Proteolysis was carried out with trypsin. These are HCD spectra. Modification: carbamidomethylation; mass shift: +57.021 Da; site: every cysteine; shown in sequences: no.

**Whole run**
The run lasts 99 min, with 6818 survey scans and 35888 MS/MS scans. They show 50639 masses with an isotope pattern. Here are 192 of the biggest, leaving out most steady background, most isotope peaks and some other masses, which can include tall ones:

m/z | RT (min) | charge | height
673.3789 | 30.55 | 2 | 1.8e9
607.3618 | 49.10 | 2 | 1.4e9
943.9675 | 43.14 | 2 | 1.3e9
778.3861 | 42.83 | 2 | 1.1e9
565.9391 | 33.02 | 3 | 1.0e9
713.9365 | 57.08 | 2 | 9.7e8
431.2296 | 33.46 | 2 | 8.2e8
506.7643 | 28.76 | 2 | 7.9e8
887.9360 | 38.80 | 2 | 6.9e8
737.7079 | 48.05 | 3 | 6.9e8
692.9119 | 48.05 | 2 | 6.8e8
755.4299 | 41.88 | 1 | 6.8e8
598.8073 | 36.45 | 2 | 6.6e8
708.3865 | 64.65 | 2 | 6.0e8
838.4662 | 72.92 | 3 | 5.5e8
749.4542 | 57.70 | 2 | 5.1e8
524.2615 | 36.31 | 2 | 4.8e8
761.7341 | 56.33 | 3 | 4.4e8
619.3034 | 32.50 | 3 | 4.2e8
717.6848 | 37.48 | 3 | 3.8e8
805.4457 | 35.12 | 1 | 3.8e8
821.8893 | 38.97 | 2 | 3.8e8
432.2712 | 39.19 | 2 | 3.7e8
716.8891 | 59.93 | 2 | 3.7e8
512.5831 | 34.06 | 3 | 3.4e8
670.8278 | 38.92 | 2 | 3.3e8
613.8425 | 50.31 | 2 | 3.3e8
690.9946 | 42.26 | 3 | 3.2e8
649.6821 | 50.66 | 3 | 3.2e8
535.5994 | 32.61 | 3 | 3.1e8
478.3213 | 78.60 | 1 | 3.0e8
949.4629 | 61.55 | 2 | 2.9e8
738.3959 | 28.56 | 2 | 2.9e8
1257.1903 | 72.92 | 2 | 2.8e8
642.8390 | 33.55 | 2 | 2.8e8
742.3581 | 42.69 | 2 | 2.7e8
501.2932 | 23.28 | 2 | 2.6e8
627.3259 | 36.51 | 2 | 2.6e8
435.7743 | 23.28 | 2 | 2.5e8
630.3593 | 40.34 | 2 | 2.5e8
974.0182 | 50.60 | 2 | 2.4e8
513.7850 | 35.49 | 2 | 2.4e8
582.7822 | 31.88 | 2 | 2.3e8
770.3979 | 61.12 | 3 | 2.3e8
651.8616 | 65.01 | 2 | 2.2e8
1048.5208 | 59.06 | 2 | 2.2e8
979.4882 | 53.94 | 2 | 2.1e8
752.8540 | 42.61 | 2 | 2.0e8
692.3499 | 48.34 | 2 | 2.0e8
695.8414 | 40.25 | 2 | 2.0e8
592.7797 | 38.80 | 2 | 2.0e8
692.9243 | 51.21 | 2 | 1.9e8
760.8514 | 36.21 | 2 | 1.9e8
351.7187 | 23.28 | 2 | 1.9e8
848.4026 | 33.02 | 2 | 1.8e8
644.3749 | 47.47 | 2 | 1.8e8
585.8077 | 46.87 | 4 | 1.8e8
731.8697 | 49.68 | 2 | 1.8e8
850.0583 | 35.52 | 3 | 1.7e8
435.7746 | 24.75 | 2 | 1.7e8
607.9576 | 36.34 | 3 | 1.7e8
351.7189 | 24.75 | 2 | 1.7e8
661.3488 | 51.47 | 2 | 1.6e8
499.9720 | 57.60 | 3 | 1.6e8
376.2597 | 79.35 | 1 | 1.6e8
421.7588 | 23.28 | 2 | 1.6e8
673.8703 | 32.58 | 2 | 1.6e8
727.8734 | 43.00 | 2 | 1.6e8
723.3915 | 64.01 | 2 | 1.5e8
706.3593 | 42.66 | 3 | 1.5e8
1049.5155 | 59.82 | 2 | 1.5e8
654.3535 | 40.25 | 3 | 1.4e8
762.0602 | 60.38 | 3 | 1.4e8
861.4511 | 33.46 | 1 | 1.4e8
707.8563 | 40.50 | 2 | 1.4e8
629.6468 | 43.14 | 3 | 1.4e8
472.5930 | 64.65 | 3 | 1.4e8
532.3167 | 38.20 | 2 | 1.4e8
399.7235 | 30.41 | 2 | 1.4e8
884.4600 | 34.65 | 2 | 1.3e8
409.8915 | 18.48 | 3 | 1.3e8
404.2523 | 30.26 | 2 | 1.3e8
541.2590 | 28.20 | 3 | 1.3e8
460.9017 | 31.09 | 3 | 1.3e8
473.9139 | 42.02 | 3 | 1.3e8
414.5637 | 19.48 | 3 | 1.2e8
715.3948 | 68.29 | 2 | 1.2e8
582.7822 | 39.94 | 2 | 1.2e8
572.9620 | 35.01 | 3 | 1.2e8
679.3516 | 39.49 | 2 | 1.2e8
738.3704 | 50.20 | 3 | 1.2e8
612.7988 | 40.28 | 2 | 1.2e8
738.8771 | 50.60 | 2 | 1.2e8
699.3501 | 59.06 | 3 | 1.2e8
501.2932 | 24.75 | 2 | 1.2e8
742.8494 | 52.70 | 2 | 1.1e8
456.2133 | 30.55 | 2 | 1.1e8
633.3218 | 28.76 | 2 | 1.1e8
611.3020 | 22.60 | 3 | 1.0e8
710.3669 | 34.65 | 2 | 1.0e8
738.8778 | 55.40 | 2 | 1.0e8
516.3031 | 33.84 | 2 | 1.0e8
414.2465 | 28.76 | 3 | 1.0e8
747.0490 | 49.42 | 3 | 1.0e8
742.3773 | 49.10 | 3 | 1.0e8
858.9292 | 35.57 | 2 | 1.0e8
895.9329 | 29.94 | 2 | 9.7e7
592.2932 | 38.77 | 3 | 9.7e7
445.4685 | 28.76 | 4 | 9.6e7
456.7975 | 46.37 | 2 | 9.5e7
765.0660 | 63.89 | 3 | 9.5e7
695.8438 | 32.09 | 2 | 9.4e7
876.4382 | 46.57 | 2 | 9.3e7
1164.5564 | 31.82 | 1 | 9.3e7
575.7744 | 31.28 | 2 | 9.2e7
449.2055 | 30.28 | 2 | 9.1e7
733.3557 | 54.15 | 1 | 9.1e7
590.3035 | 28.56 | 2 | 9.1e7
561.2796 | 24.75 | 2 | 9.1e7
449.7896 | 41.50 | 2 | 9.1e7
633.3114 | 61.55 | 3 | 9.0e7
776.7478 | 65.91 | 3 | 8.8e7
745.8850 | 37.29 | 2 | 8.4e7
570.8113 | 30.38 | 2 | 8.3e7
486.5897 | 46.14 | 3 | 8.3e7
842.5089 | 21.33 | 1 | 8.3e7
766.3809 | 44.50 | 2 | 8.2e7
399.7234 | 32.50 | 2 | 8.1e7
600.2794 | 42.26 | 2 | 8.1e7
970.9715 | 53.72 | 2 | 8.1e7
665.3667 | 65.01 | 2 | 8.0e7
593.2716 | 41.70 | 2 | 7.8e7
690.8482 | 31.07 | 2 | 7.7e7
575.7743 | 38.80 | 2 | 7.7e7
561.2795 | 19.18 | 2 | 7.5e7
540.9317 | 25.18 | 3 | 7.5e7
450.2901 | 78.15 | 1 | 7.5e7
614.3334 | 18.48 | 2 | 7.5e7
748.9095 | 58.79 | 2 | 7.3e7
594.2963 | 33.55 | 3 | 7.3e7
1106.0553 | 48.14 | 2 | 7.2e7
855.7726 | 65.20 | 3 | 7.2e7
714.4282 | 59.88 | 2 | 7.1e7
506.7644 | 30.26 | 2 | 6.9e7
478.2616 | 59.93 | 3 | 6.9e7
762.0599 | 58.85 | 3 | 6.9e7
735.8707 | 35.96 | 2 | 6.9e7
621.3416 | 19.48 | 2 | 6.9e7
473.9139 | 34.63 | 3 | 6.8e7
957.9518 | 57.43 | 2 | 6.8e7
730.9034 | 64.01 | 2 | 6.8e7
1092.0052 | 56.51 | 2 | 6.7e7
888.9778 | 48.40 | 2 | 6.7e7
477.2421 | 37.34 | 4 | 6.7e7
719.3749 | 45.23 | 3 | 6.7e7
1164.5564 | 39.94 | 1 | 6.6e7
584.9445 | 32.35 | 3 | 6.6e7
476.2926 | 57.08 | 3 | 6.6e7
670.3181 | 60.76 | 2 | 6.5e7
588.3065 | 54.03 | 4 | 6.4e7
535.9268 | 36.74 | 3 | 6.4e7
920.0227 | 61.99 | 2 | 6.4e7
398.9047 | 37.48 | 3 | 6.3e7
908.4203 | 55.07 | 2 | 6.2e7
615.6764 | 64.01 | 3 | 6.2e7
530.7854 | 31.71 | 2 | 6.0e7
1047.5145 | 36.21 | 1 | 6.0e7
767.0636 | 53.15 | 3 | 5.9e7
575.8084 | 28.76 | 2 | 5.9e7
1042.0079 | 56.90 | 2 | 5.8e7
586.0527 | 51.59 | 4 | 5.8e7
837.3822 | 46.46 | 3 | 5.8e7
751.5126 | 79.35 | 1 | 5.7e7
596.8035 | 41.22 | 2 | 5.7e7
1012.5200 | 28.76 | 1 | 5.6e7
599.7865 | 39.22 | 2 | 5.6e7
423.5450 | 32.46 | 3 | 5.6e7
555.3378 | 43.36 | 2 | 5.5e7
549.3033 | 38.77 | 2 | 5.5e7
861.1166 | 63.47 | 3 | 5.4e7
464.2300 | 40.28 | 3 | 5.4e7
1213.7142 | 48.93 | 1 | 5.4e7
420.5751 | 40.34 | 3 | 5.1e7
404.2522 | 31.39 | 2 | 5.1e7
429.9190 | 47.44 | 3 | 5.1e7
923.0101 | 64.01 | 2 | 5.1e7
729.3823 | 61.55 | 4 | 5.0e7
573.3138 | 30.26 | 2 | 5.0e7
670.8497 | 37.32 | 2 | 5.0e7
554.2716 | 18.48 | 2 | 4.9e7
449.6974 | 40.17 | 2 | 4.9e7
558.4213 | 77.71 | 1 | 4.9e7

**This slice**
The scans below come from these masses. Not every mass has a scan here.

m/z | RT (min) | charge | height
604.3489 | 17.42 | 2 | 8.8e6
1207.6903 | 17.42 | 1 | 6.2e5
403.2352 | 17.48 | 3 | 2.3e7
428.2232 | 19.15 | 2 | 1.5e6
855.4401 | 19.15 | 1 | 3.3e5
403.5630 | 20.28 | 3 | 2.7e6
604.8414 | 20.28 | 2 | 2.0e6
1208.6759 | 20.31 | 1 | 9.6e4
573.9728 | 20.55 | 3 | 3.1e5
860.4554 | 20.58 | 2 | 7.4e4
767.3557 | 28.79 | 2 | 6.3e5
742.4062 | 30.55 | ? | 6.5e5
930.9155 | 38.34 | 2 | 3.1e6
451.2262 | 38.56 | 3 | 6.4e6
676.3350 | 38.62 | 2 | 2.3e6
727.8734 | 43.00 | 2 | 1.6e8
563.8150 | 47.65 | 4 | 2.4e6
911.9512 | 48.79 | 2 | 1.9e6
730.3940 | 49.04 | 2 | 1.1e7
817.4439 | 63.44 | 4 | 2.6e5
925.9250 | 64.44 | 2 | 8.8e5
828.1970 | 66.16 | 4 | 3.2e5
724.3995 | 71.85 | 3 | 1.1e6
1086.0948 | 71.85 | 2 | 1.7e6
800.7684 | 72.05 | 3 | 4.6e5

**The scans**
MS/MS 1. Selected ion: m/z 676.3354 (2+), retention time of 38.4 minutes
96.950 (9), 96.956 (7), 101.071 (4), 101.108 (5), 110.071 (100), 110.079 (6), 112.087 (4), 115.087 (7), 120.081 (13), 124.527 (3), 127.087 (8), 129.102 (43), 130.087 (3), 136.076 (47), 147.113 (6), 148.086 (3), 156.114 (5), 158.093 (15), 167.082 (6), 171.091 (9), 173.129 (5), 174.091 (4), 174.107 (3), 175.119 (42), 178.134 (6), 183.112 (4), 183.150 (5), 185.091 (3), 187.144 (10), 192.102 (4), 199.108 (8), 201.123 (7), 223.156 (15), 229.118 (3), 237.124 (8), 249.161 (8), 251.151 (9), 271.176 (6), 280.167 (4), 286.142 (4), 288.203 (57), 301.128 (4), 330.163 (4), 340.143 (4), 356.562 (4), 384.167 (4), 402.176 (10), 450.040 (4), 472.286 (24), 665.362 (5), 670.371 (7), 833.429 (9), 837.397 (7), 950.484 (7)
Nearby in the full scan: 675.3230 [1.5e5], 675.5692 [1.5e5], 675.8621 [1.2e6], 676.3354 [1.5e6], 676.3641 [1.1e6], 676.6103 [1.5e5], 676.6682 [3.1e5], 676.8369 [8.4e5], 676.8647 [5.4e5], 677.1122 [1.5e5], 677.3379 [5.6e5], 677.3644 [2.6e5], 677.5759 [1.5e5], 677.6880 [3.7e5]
Fragment ions: 175.119: y1 | 288.203: y2 | 665.362: y5 | 950.484: y8 | 402.176: b3 | 158.093: y1-NH3 | 271.176: y2-NH3 | 384.167: b3-H2O | 237.124: a2 | 201.123: DI-CO internal | 223.156: HI-CO internal | 229.118: DI internal | 251.151: HI internal | 286.142: IGD internal | 301.128: YH internal | 110.071: immonium H | 112.087: immonium R-NH3 | 136.076: immonium Y
Shortlist:
- TYHIGDYVDIR (prob. 99%)

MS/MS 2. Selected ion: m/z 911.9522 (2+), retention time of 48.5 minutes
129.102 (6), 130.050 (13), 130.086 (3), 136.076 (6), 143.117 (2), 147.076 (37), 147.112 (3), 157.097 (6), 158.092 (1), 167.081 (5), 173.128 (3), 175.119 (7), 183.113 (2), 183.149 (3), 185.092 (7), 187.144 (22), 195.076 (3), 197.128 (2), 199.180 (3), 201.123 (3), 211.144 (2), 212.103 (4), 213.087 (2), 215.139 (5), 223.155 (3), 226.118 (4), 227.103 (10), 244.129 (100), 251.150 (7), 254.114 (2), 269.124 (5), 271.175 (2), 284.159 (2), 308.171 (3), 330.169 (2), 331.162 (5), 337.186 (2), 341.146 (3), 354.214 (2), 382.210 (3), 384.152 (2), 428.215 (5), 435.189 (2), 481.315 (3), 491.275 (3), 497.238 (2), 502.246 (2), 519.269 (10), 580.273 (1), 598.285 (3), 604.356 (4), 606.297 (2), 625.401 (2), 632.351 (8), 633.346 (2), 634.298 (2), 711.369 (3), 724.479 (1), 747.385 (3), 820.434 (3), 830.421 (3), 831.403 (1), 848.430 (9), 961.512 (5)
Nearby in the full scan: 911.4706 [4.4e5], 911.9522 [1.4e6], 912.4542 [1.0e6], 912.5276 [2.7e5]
Fragment ions: 147.076: y1 | 244.129: y2 | 331.162: y3 | 428.215: y4 | 747.385: y14^2 | 215.139: b2 | 330.169: b3 | 598.285: b6 | 711.369: b7 | 848.430: b8 | 961.512: b9 | 130.050: y1-NH3 | 226.118: y2-H2O | 227.103: y2-NH3 | 497.238: y5-H2O | 197.128: b2-H2O | 580.273: b6-H2O | 830.421: b8-H2O | 831.403: b8-NH3 | 187.144: a2 | 820.434: a8 | 157.097: PS-CO internal | 167.081: PS-H2O internal | 183.149: LP-CO internal | 185.092: PS internal | 211.144: LP internal | 212.103: PN internal | 213.087: DP internal | 223.155: LH-CO internal | 251.150: LH internal | 269.124: PNG internal | 308.171: GLH internal | 382.210: PNGL internal | 384.152: DPNG internal | 435.189: PSYS internal | 519.269: PNGLH internal | 632.351: PNGLHL internal | 136.076: immonium Y
Shortlist:
- TIDPNGLHLPSYSPSPQ (prob. 99%)

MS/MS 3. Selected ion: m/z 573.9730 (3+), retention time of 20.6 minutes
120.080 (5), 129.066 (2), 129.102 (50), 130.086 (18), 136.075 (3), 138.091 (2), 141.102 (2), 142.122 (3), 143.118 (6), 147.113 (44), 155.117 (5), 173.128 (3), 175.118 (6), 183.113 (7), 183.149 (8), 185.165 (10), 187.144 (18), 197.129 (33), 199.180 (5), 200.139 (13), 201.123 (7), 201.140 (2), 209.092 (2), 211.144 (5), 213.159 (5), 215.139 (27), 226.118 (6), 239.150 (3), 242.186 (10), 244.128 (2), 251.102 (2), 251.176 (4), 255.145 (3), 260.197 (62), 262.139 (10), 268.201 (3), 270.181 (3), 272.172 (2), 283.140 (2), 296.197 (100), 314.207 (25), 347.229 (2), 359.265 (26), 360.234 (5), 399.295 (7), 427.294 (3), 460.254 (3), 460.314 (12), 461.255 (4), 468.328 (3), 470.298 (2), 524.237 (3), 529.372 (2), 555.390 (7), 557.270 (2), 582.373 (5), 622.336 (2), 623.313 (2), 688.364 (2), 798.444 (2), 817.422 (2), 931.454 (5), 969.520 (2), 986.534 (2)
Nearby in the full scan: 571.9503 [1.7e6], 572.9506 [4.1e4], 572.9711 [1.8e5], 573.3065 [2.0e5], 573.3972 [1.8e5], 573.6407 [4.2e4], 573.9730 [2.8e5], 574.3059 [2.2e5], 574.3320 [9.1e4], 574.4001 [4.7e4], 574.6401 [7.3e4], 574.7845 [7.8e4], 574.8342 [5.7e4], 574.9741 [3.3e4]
Fragment ions: 147.113: y1 | 262.139: y2 | 524.237: y4 | 623.313: y5 | 468.328: b4 | 582.373: b5 | 798.444: b7 | 969.520: b9 | 129.102: y1-H2O | 130.086: y1-NH3 | 244.128: y2-H2O | 239.150: b2-NH3 | 120.080: b2-NH3^2
Shortlist:
- VRIVNSEGNKVFDDK (prob. 99%)

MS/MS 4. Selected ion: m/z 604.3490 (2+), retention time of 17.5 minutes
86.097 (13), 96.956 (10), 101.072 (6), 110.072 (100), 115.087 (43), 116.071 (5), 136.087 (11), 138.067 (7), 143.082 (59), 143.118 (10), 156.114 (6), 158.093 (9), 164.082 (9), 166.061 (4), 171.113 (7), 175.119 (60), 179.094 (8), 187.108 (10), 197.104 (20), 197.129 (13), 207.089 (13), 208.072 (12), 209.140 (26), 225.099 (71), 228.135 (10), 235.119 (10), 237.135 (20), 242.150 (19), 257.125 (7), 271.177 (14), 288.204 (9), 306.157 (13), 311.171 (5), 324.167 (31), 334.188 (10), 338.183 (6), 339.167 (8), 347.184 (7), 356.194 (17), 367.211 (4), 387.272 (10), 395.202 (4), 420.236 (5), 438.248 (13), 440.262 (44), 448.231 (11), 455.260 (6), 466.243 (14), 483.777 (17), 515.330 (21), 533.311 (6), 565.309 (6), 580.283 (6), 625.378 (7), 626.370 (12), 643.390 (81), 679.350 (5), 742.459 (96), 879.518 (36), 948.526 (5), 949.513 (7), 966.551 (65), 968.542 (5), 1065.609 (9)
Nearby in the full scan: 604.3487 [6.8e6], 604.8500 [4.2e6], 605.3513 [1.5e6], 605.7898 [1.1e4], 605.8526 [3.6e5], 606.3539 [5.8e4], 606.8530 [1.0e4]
Fragment ions: 175.119: y1 | 288.204: y2 | 387.272: y3 | 515.330: y4 | 643.390: y5 | 742.459: y6 | 879.518: y7 | 440.262: y7^2 | 966.551: y8 | 483.777: y8^2 | 1065.609: y9 | 533.311: y9^2 | 143.082: b2 | 242.150: b3 | 466.243: b5 | 565.309: b6 | 347.184: b7^2 | 158.093: y1-NH3 | 271.177: y2-NH3 | 626.370: y5-NH3 | 311.171: b4-H2O | 448.231: b5-H2O | 338.183: b7-H2O^2 | 115.087: a2 | 438.248: a5 | 143.118: AV-CO internal | 171.113: AV internal | 187.108: VS internal | 197.104: SH-CO internal | 207.089: SH-H2O internal | 209.140: HV-CO internal | 225.099: SH internal | 228.135: VQ internal | 237.135: HV internal | 257.125: QQ internal | 306.157: VSH-H2O internal | 324.167: VSH internal | 356.194: VQQ internal | 395.202: AVSH internal | 455.260: VQQV internal | 86.097: immonium L/I | 101.072: immonium Q | 110.072: immonium H
Shortlist:
- AAVSHVQQVLR (prob. 99%)

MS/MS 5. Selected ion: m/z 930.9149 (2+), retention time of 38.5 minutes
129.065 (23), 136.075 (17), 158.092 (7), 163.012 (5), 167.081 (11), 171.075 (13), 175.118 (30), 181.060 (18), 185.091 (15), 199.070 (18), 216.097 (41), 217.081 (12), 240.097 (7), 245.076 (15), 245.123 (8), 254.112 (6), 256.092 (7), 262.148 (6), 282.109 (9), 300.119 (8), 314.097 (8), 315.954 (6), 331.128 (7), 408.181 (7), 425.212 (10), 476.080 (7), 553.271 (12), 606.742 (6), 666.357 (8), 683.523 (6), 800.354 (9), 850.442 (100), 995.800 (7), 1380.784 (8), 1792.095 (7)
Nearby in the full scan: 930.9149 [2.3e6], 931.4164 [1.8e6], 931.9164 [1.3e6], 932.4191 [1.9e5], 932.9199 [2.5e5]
Fragment ions: 175.118: y1 | 262.148: y2 | 425.212: y3 | 553.271: y5 | 666.357: y6 | 850.442: y8 | 216.097: b2 | 158.092: y1-NH3 | 245.123: y2-NH3 | 408.181: y3-NH3 | 199.070: b2-NH3 | 300.119: b3-NH3 | 129.065: GA internal | 167.081: PS-H2O internal | 185.091: PS internal | 217.081: TD internal | 245.076: DE internal | 136.075: immonium Y
Shortlist:
- TNTDESTFDPSIGAYSR (prob. 90%)

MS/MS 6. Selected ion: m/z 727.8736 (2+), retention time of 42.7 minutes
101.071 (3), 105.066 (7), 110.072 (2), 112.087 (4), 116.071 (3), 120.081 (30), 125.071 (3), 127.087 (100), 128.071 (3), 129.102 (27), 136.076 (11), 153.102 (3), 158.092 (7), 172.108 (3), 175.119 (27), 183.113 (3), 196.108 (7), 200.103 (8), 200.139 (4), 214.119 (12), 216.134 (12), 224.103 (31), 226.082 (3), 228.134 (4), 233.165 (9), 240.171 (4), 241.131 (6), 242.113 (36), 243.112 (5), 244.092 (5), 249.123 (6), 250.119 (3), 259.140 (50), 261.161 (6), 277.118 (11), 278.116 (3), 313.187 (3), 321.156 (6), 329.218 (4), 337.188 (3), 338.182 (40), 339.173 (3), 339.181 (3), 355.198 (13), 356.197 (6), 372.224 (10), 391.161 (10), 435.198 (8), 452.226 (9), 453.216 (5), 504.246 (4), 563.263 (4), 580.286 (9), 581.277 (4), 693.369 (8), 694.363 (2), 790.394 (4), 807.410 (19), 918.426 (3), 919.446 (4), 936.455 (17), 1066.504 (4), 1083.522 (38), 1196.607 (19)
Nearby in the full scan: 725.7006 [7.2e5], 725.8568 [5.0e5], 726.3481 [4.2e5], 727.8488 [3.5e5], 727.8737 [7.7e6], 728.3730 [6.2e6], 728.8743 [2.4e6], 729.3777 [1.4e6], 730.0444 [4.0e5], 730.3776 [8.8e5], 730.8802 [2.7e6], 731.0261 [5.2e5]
Fragment ions: 175.119: y1 | 338.182: y2 | 452.226: y3 | 580.286: y4 | 693.369: y5 | 807.410: y6 | 936.455: y7 | 1083.522: y8 | 1196.607: y9 | 259.140: b2 | 372.224: b3 | 158.092: y1-NH3 | 321.156: y2-NH3 | 435.198: y3-NH3 | 563.263: y4-NH3 | 1066.504: y8-NH3 | 241.131: b2-H2O | 242.113: b2-NH3 | 355.198: b3-NH3 | 200.139: NL-CO internal | 226.082: EN-H2O internal | 228.134: NL internal | 233.165: IF-CO internal | 244.092: EN internal | 249.123: FE-CO internal | 250.119: NY-CO internal | 261.161: IF internal | 277.118: FE internal | 278.116: NY internal | 391.161: FEN internal | 504.246: IFEN internal | 101.071: immonium Q | 112.087: immonium R-NH3 | 120.081: immonium F | 136.076: immonium Y
Shortlist:
- SK(carb)IFENLQNYR (prob. 75%)
- (carb)-SKIFENLQNYR (prob. 15%)

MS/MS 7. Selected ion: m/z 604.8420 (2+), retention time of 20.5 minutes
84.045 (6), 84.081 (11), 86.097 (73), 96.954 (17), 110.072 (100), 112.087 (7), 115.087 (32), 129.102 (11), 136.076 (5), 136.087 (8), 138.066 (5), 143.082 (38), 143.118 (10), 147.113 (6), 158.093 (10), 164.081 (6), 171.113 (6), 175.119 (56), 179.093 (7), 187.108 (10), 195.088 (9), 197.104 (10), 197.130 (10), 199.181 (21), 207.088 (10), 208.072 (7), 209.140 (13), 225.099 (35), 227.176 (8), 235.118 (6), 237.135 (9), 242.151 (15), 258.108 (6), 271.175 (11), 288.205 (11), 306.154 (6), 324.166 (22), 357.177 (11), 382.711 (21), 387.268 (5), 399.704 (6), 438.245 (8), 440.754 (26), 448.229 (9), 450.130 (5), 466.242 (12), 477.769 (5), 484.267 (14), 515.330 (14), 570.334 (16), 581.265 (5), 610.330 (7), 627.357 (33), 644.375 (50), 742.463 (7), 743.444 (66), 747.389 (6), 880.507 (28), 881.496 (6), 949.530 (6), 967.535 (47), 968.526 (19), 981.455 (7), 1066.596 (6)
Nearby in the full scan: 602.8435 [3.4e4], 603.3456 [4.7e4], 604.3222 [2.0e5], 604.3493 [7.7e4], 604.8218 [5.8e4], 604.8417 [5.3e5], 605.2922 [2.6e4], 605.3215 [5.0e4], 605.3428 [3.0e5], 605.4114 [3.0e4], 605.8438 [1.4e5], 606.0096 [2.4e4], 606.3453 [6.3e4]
Against scan 4, this peptide measures about 0.99 Da heavier. Recurring here: that scan's b2, b3, b5, y1, y2, y3 and y4. Moved by the same mass, divided by the ion's charge: that scan's y5 to 644.375, y6 to 743.444, y7 to 880.507, y7^2 to 440.754, y8 to 967.535.
Fragment ions: 175.119: y1 | 288.205: y2 | 387.268: y3 | 515.330: y4 | 644.375: y5 | 743.444: y6 | 880.507: y7 | 440.754: y7^2 | 967.535: y8 | 484.267: y8^2 | 1066.596: y9 | 143.082: b2 | 242.151: b3 | 466.242: b5 | 158.093: y1-NH3 | 271.175: y2-NH3 | 949.530: y8-H2O | 448.229: b5-H2O | 115.087: a2 | 438.245: a5 | 143.118: AV-CO internal | 171.113: AV internal | 187.108: VS internal | 197.104: SH-CO internal | 207.088: SH-H2O internal | 209.140: HV-CO internal | 225.099: SH internal | 237.135: HV internal | 258.108: Q(deam)Q internal | 306.154: VSH-H2O internal | 324.166: VSH internal | 357.177: VQ(deam)Q internal | 84.045: immonium Q-NH3 | 86.097: immonium L/I | 110.072: immonium H | 112.087: immonium R-NH3
Shortlist:
- AAVSHVQ(deam)QVLR (prob. 90%)
- AAVSHVQQ(deam)VLR (prob. 5%)

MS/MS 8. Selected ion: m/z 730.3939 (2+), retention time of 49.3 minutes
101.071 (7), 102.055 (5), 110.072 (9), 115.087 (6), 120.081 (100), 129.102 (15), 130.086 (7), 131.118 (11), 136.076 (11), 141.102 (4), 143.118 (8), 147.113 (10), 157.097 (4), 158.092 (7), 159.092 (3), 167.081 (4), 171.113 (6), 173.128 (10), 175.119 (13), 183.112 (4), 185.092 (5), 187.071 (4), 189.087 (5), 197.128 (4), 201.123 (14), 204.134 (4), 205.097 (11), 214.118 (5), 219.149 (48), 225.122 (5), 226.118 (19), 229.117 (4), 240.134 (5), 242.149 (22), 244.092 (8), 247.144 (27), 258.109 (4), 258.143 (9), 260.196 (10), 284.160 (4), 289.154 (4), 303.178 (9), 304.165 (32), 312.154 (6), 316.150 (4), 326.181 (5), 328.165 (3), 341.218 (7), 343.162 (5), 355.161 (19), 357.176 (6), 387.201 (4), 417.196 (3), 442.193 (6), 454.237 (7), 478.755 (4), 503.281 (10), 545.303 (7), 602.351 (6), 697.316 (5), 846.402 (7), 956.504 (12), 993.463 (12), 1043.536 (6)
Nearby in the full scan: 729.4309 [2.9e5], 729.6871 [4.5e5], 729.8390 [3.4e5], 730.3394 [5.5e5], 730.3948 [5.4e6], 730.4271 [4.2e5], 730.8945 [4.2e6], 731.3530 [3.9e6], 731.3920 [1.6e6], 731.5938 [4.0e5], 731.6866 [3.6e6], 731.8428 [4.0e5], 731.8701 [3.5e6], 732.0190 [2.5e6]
Fragment ions: 147.113: y1 | 260.196: y2 | 503.281: y4 | 602.351: y5 | 956.504: y8 | 478.755: y8^2 | 1043.536: y9 | 247.144: b2 | 304.165: b3 | 129.102: y1-H2O | 130.086: y1-NH3 | 219.149: a2 | 143.118: GL-CO internal | 157.097: SP-CO internal | 167.081: SP-H2O internal | 171.113: GL internal | 173.128: LS-CO internal | 183.112: LS-H2O internal | 185.092: SP internal | 201.123: LS internal | 205.097: FG internal | 214.118: VN internal | 226.118: PQ internal | 229.117: EV internal | 240.134: GLS-H2O internal | 244.092: NE internal | 258.109: QE internal | 258.143: GLS internal | 343.162: EVN internal | 355.161: PQE internal | 357.176: QEV internal | 442.193: SPQE internal | 697.316: PQEVNE internal | 101.071: immonium Q | 102.055: immonium E | 120.081: immonium F
Shortlist:
- VFGLSPQEVNELK (prob. 99%)

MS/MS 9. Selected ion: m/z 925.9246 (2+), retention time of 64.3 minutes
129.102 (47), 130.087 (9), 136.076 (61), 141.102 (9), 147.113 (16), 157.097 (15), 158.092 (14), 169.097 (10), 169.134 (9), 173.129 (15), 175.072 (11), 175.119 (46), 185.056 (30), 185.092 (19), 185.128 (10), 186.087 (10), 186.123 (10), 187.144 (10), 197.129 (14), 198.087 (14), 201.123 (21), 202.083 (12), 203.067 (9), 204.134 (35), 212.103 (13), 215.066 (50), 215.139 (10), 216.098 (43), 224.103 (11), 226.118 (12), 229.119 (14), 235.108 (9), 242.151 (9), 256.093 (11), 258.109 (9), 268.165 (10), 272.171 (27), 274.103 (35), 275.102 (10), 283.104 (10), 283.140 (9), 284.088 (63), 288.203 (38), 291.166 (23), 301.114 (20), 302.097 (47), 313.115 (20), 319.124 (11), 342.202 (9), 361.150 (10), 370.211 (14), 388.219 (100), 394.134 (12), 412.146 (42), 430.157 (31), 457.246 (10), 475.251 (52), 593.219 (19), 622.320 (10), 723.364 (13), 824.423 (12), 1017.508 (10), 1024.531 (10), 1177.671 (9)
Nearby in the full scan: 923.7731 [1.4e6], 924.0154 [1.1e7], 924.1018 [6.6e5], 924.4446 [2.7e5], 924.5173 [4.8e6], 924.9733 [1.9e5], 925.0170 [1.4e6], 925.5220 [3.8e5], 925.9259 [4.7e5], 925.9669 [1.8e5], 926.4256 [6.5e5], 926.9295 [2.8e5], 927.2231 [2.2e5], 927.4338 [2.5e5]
Fragment ions: 147.113: y1 | 204.134: y2 | 291.166: y3 | 388.219: y4 | 475.251: y5 | 622.320: y6 | 723.364: y7 | 824.423: y8 | 1024.531: y10 | 215.066: b2 | 302.097: b3 | 430.157: b4 | 593.219: b5 | 129.102: y1-H2O | 130.087: y1-NH3 | 186.123: y2-H2O | 370.211: y4-H2O | 284.088: b3-H2O | 412.146: b4-H2O | 274.103: a3 | 157.097: SP-CO internal | 173.129: SL-CO internal | 175.072: DS-CO internal | 185.056: DS-H2O internal | 185.092: SP internal | 187.144: LT-CO internal | 197.129: LT-H2O internal | 198.087: SQ-H2O internal | 201.123: SL internal | 203.067: DS internal | 215.139: LT internal | 216.098: SQ internal | 235.108: SF internal | 136.076: immonium Y
Shortlist:
- (ac)-GDSQYSFSLTTFSPSGK (prob. 99%)

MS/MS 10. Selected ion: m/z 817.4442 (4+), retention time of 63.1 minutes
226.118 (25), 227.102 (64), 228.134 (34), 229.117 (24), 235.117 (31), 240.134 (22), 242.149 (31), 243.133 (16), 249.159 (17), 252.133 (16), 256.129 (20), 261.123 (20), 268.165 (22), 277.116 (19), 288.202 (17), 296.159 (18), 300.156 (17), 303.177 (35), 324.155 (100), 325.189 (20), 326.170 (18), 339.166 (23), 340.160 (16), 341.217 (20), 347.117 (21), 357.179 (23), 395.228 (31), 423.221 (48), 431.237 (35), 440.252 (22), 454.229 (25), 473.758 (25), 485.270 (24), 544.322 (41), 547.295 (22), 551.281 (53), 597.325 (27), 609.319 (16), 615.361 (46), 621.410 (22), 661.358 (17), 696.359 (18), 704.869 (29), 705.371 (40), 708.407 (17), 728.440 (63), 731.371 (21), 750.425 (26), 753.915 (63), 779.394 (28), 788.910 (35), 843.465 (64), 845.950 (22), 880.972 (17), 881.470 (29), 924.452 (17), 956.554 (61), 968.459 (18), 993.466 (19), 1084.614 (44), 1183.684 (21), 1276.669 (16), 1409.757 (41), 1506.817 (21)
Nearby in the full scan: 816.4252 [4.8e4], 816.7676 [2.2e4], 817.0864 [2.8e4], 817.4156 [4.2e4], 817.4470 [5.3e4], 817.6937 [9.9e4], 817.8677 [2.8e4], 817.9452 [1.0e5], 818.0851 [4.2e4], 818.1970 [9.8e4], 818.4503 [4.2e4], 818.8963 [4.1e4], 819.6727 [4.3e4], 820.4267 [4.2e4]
Fragment ions: 303.177: y2 | 431.237: y3 | 544.322: y4 | 615.361: y5 | 728.440: y6 | 843.465: y7 | 956.554: y8 | 1084.614: y9 | 1183.684: y10 | 1409.757: y12 | 1506.817: y13 | 753.915: y13^2 | 485.270: b5 | 696.359: b7 | 473.758: b9^2 | 547.295: b10^2 | 661.358: b12^2 | 704.869: b13^2 | 788.910: b15^2 | 880.972: b17^2 | 242.149: LAG internal | 256.129: SPA internal | 300.156: DIA internal | 324.155: PPE internal | 325.189: PNL internal | 326.170: PEV internal | 339.166: EVQ-H2O internal | 341.217: VQI internal | 357.179: EVQ internal | 454.229: PEVQ internal | 551.281: PPEVQ internal | 609.319: PNLHF internal | 705.371: b13^2 iso1 | 881.470: b17^2 iso1
Shortlist:
- KLAGDPNLHFVESPALAPPEVQIDIALQQR (prob. 50%)
- KLAGDPNLHFVESPALAPPEVQIDLALQQR (prob. 50%)

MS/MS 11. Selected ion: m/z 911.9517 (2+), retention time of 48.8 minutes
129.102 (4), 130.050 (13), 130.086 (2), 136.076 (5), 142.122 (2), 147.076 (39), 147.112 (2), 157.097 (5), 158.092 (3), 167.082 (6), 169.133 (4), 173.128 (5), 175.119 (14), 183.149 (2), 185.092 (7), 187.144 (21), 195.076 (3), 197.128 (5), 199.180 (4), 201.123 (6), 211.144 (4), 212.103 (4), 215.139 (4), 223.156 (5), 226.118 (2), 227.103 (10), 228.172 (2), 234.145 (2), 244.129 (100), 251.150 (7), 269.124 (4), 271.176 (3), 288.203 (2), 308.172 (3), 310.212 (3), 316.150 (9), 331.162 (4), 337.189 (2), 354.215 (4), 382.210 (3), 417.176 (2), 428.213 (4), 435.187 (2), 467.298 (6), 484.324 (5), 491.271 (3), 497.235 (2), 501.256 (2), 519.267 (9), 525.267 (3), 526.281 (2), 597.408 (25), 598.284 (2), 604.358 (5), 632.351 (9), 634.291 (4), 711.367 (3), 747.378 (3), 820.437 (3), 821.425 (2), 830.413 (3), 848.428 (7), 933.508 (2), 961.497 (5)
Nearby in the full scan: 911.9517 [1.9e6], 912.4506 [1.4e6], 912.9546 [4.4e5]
Same precursor as scan 2 and at about the same time. The peaks in common include scan 2's b6, b7, b8, y1, y2, y3, y4 and y14^2.
Fragment ions: 147.076: y1 | 244.129: y2 | 331.162: y3 | 428.213: y4 | 747.378: y14^2 | 215.139: b2 | 598.284: b6 | 711.367: b7 | 848.428: b8 | 130.050: y1-NH3 | 226.118: y2-H2O | 227.103: y2-NH3 | 497.235: y5-H2O | 197.128: b2-H2O | 830.413: b8-H2O | 187.144: a2 | 820.437: a8 | 157.097: PS-CO internal | 167.082: PS-H2O internal | 183.149: LP-CO internal | 185.092: PS internal | 211.144: LP internal | 212.103: PN internal | 223.156: LH-CO internal | 251.150: LH internal | 269.124: PNG internal | 308.172: GLH internal | 382.210: PNGL internal | 435.187: PSYS internal | 519.267: PNGLH internal | 632.351: PNGLHL internal | 136.076: immonium Y
Shortlist:
- TIDPNGLHLPSYSPSPQ (prob. 99%)

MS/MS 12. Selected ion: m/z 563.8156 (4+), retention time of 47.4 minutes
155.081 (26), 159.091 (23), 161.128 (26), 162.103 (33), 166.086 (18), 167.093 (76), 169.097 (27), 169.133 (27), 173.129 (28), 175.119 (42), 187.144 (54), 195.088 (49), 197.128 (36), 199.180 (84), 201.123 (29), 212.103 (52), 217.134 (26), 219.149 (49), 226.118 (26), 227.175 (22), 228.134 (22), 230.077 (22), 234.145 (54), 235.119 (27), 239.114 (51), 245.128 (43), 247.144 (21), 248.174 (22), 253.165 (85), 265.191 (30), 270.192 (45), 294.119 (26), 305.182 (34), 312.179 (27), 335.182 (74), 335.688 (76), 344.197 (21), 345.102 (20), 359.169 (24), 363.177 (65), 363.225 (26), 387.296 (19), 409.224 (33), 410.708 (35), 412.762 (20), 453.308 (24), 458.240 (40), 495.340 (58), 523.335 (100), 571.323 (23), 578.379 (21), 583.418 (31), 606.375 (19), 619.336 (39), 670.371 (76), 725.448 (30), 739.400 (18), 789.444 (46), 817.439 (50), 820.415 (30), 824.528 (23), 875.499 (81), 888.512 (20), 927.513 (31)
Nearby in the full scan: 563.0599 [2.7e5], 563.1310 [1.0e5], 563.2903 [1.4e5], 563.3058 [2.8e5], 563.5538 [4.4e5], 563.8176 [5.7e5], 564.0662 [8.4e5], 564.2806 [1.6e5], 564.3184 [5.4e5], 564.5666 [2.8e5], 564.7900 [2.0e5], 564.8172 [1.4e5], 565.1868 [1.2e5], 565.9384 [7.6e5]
Fragment ions: 234.145: y2 | 305.182: y3 | 875.499: y8 | 619.336: y12^2 | 270.192: b2 | 523.335: b5 | 670.371: b6 | 335.688: b6^2 | 817.439: b7 | 409.224: b7^2 | 201.123: y4-NH3^2 | 253.165: b2-NH3 | 175.119: b3-H2O^2 | 606.375: b6-CH4SO | 495.340: a5 | 789.444: a7 | 226.118: PAG internal | 344.197: PFV internal | 363.177: PAGH internal | 458.240: PFVN internal | 571.323: PFVNI internal
Shortlist:
- LRPGVM(ox)FVVPAGHPFVNIASK (prob. 90%)

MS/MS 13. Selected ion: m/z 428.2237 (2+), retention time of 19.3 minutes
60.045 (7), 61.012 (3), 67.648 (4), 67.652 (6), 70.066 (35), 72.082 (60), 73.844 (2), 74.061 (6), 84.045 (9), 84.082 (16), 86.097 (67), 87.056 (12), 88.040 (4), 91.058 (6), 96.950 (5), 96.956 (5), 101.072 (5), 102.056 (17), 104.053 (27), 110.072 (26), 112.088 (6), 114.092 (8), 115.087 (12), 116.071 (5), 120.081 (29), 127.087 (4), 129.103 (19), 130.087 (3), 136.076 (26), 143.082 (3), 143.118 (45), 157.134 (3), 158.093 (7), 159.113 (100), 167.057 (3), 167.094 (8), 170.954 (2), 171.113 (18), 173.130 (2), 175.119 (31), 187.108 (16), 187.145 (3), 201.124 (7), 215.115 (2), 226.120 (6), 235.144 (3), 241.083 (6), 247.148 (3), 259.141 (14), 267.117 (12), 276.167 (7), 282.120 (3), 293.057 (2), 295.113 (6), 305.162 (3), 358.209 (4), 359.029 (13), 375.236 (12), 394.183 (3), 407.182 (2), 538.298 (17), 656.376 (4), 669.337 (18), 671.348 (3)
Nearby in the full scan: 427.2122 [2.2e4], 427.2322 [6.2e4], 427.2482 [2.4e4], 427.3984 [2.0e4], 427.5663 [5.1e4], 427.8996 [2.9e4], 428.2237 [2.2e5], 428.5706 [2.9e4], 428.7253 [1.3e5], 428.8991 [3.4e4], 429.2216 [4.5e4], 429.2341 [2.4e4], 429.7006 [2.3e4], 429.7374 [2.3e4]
Fragment ions: 175.119: y1 | 276.167: y2 | 375.236: y3 | 538.298: y4 | 669.337: y5 | 187.108: b2 | 158.093: y1-NH3 | 259.141: y2-NH3 | 358.209: y3-NH3 | 60.045: a1 | 159.113: a2 | 173.130: VT-CO internal | 201.124: VT internal | 267.117: MY-CO internal | 295.113: MY internal | 394.183: VMY internal | 72.082: immonium V | 74.061: immonium T | 104.053: immonium M | 112.088: immonium R-NH3 | 136.076: immonium Y
Shortlist:
- SVMYVTR (prob. 98%)

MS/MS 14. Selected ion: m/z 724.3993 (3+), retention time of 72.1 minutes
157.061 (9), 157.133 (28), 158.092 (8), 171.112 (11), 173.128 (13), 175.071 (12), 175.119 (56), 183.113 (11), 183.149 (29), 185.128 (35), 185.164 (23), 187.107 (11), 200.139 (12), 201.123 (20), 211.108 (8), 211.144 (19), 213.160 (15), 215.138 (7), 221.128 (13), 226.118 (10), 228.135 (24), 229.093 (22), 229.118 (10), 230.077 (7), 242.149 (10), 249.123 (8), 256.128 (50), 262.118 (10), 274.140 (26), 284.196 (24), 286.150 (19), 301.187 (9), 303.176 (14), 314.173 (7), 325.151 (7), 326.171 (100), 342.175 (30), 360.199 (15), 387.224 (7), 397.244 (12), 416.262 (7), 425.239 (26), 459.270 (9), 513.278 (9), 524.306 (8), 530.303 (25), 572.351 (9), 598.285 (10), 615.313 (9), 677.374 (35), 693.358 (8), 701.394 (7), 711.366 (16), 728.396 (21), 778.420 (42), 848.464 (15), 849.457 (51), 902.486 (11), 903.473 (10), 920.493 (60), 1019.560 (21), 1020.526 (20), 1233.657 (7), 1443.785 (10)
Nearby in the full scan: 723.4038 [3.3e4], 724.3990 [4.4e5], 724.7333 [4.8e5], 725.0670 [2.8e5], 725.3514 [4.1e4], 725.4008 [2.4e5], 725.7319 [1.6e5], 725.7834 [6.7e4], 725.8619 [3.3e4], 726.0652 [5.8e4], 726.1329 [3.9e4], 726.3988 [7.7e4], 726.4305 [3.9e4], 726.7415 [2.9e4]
Fragment ions: 175.119: y1 | 303.176: y2 | 416.262: y3 | 530.303: y4 | 677.374: y5 | 778.420: y6 | 849.457: y7 | 425.239: y7^2 | 920.493: y8 | 1019.560: y9 | 1233.657: y11 | 1443.785: y13 | 175.071: b2 | 274.140: b3 | 387.224: b4 | 615.313: b6 | 728.396: b7 | 158.092: y1-NH3 | 286.150: y2-NH3 | 513.278: y4-NH3 | 902.486: y8-H2O | 903.473: y8-NH3 | 157.061: b2-H2O | 256.128: b3-H2O | 598.285: b6-NH3 | 711.366: b7-NH3 | 171.112: VA internal | 183.149: LP-CO internal | 185.164: VI-CO internal | 187.107: SV internal | 200.139: IN-CO internal | 201.123: LD-CO internal | 211.144: LP internal | 213.160: VI internal | 221.128: TF-CO internal | 228.135: IN internal | 229.093: NN internal | 229.118: LD internal | 242.149: LQ internal | 249.123: TF internal | 262.118: FN internal | 314.173: DVV internal | 326.171: PLD internal | 342.175: INN internal | 524.306: PLDVV internal
Shortlist:
- SSVINNLPLDVVAATFNLQR (prob. 99%)

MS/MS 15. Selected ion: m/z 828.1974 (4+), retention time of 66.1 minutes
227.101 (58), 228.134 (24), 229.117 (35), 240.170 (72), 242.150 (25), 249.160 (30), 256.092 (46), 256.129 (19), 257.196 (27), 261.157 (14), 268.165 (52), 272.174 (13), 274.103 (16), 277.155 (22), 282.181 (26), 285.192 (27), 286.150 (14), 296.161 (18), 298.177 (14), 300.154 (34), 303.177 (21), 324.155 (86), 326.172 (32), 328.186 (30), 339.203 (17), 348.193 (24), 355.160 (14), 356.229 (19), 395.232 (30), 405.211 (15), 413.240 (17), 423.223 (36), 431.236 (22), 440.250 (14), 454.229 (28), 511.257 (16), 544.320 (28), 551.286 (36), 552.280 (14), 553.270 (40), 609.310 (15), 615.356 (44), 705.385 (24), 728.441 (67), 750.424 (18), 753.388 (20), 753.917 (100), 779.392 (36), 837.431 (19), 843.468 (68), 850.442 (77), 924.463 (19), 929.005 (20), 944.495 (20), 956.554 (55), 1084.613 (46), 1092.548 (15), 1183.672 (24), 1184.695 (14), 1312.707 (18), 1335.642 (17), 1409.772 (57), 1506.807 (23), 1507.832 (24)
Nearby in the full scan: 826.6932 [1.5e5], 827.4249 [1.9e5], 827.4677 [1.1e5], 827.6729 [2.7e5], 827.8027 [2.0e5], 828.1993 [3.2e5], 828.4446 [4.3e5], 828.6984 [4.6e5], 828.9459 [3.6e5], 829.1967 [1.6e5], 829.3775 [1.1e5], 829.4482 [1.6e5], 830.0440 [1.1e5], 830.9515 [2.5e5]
Fragment ions: 303.177: y2 | 431.236: y3 | 544.320: y4 | 615.356: y5 | 728.441: y6 | 843.468: y7 | 956.554: y8 | 1084.613: y9 | 1183.672: y10 | 1409.772: y12 | 705.385: y12^2 | 753.917: y13^2 | 285.192: b2 | 356.229: b3 | 286.150: y2-NH3 | 268.165: b2-NH3 | 339.203: b3-NH3 | 256.129: b5-NH3^2 | 257.196: a2 | 227.101: PE internal | 228.134: NL internal | 229.117: VE internal | 242.150: QI internal | 282.181: PAL internal | 300.154: DIA internal | 324.155: PPE internal | 326.172: PEV internal | 413.240: IDIA internal | 423.223: PPEV internal | 454.229: PEVQ internal | 551.286: PPEVQ internal | 609.310: PNLHF internal
Shortlist:
- K(carb)LAGDPNLHFVESPALAPPEVQIDIALQQR (prob. 30%)

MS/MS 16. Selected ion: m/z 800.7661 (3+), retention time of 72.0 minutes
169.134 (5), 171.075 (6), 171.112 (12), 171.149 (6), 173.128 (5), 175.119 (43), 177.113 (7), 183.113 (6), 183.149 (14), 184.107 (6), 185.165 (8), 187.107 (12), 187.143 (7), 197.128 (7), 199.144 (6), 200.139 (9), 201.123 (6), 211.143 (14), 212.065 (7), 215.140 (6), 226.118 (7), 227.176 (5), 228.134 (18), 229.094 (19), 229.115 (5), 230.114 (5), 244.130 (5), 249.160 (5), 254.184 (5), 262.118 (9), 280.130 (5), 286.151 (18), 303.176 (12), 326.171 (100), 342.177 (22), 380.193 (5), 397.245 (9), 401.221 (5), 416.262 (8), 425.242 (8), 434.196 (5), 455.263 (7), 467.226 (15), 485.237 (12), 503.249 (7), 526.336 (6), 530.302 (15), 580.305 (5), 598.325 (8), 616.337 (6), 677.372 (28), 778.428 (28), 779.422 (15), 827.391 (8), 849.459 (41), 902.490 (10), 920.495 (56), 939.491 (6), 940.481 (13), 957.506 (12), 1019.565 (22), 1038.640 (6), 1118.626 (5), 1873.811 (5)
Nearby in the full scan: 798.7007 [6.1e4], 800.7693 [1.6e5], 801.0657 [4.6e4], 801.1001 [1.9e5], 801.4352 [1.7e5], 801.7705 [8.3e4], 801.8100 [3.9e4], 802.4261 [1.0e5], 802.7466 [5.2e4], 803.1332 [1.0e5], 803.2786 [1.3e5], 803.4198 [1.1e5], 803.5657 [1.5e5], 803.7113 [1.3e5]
Compared with scan 14, the neutral mass is about 229.10 Da heavier. Recurring here: that scan's y2, y3, y4, y5, y6, y7, y8 and y9. Shifted by that mass: scan 14's b3 to 503.249 (b6 here), b4 to 616.337 (b7 here), b7 to 957.506 (b10 here).
Fragment ions: 175.119: y1 | 303.176: y2 | 416.262: y3 | 530.302: y4 | 677.372: y5 | 778.428: y6 | 849.459: y7 | 920.495: y8 | 1019.565: y9 | 1118.626: y10 | 230.114: b3 | 503.249: b6 | 616.337: b7 | 957.506: b10 | 286.151: y2-NH3 | 902.490: y8-H2O | 485.237: b6-H2O | 598.325: b7-H2O | 827.391: b9-NH3 | 939.491: b10-H2O | 940.481: b10-NH3 | 171.112: VA internal | 171.149: VV-CO internal | 183.149: LP-CO internal | 187.107: SV internal | 199.144: VV internal | 200.139: IN-CO internal | 211.143: LP internal | 226.118: AAT-H2O internal | 228.134: IN internal | 229.094: NN internal | 244.130: AAT internal | 262.118: FN internal | 326.171: PLD internal | 342.177: INN internal | 425.242: PLDV internal | 455.263: INNL internal
Shortlist:
- AGTSSVINNLPLDVVAATFNLQR (prob. 99%)

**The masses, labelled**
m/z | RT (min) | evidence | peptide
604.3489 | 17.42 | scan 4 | AAVSHVQQVLR
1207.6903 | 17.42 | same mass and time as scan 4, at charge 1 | AAVSHVQQVLR
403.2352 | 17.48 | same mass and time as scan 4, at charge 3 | AAVSHVQQVLR
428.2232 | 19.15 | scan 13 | SVMYVTR
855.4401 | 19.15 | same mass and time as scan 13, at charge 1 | SVMYVTR
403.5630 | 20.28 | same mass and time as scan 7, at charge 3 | AAVSHVQ(deam)QVLR (site uncertain)
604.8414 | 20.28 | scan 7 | AAVSHVQ(deam)QVLR (site uncertain)
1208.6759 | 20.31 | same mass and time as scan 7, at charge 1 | AAVSHVQ(deam)QVLR (site uncertain)
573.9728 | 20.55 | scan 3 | VRIVNSEGNKVFDDK
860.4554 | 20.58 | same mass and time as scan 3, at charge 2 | VRIVNSEGNKVFDDK
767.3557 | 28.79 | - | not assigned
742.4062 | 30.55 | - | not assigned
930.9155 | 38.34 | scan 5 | TNTDESTFDPSIGAYSR
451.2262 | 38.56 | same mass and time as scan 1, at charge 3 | TYHIGDYVDIR
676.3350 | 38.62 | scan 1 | TYHIGDYVDIR
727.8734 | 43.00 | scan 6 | SK(carb)IFENLQNYR (site uncertain)
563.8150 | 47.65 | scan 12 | LRPGVM(ox)FVVPAGHPFVNIASK
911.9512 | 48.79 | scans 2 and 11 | TIDPNGLHLPSYSPSPQ
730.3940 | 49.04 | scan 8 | VFGLSPQEVNELK
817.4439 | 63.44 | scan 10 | KLAGDPNLHFVESPALAPPEVQIDIALQQR (I or L uncertain)
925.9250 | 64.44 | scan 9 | (ac)-GDSQYSFSLTTFSPSGK
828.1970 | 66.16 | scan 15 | K(carb)LAGDPNLHFVESPALAPPEVQIDIALQQR (only a guess)
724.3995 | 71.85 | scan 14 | SSVINNLPLDVVAATFNLQR
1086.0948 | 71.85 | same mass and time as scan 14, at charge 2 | SSVINNLPLDVVAATFNLQR
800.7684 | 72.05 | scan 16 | AGTSSVINNLPLDVVAATFNLQR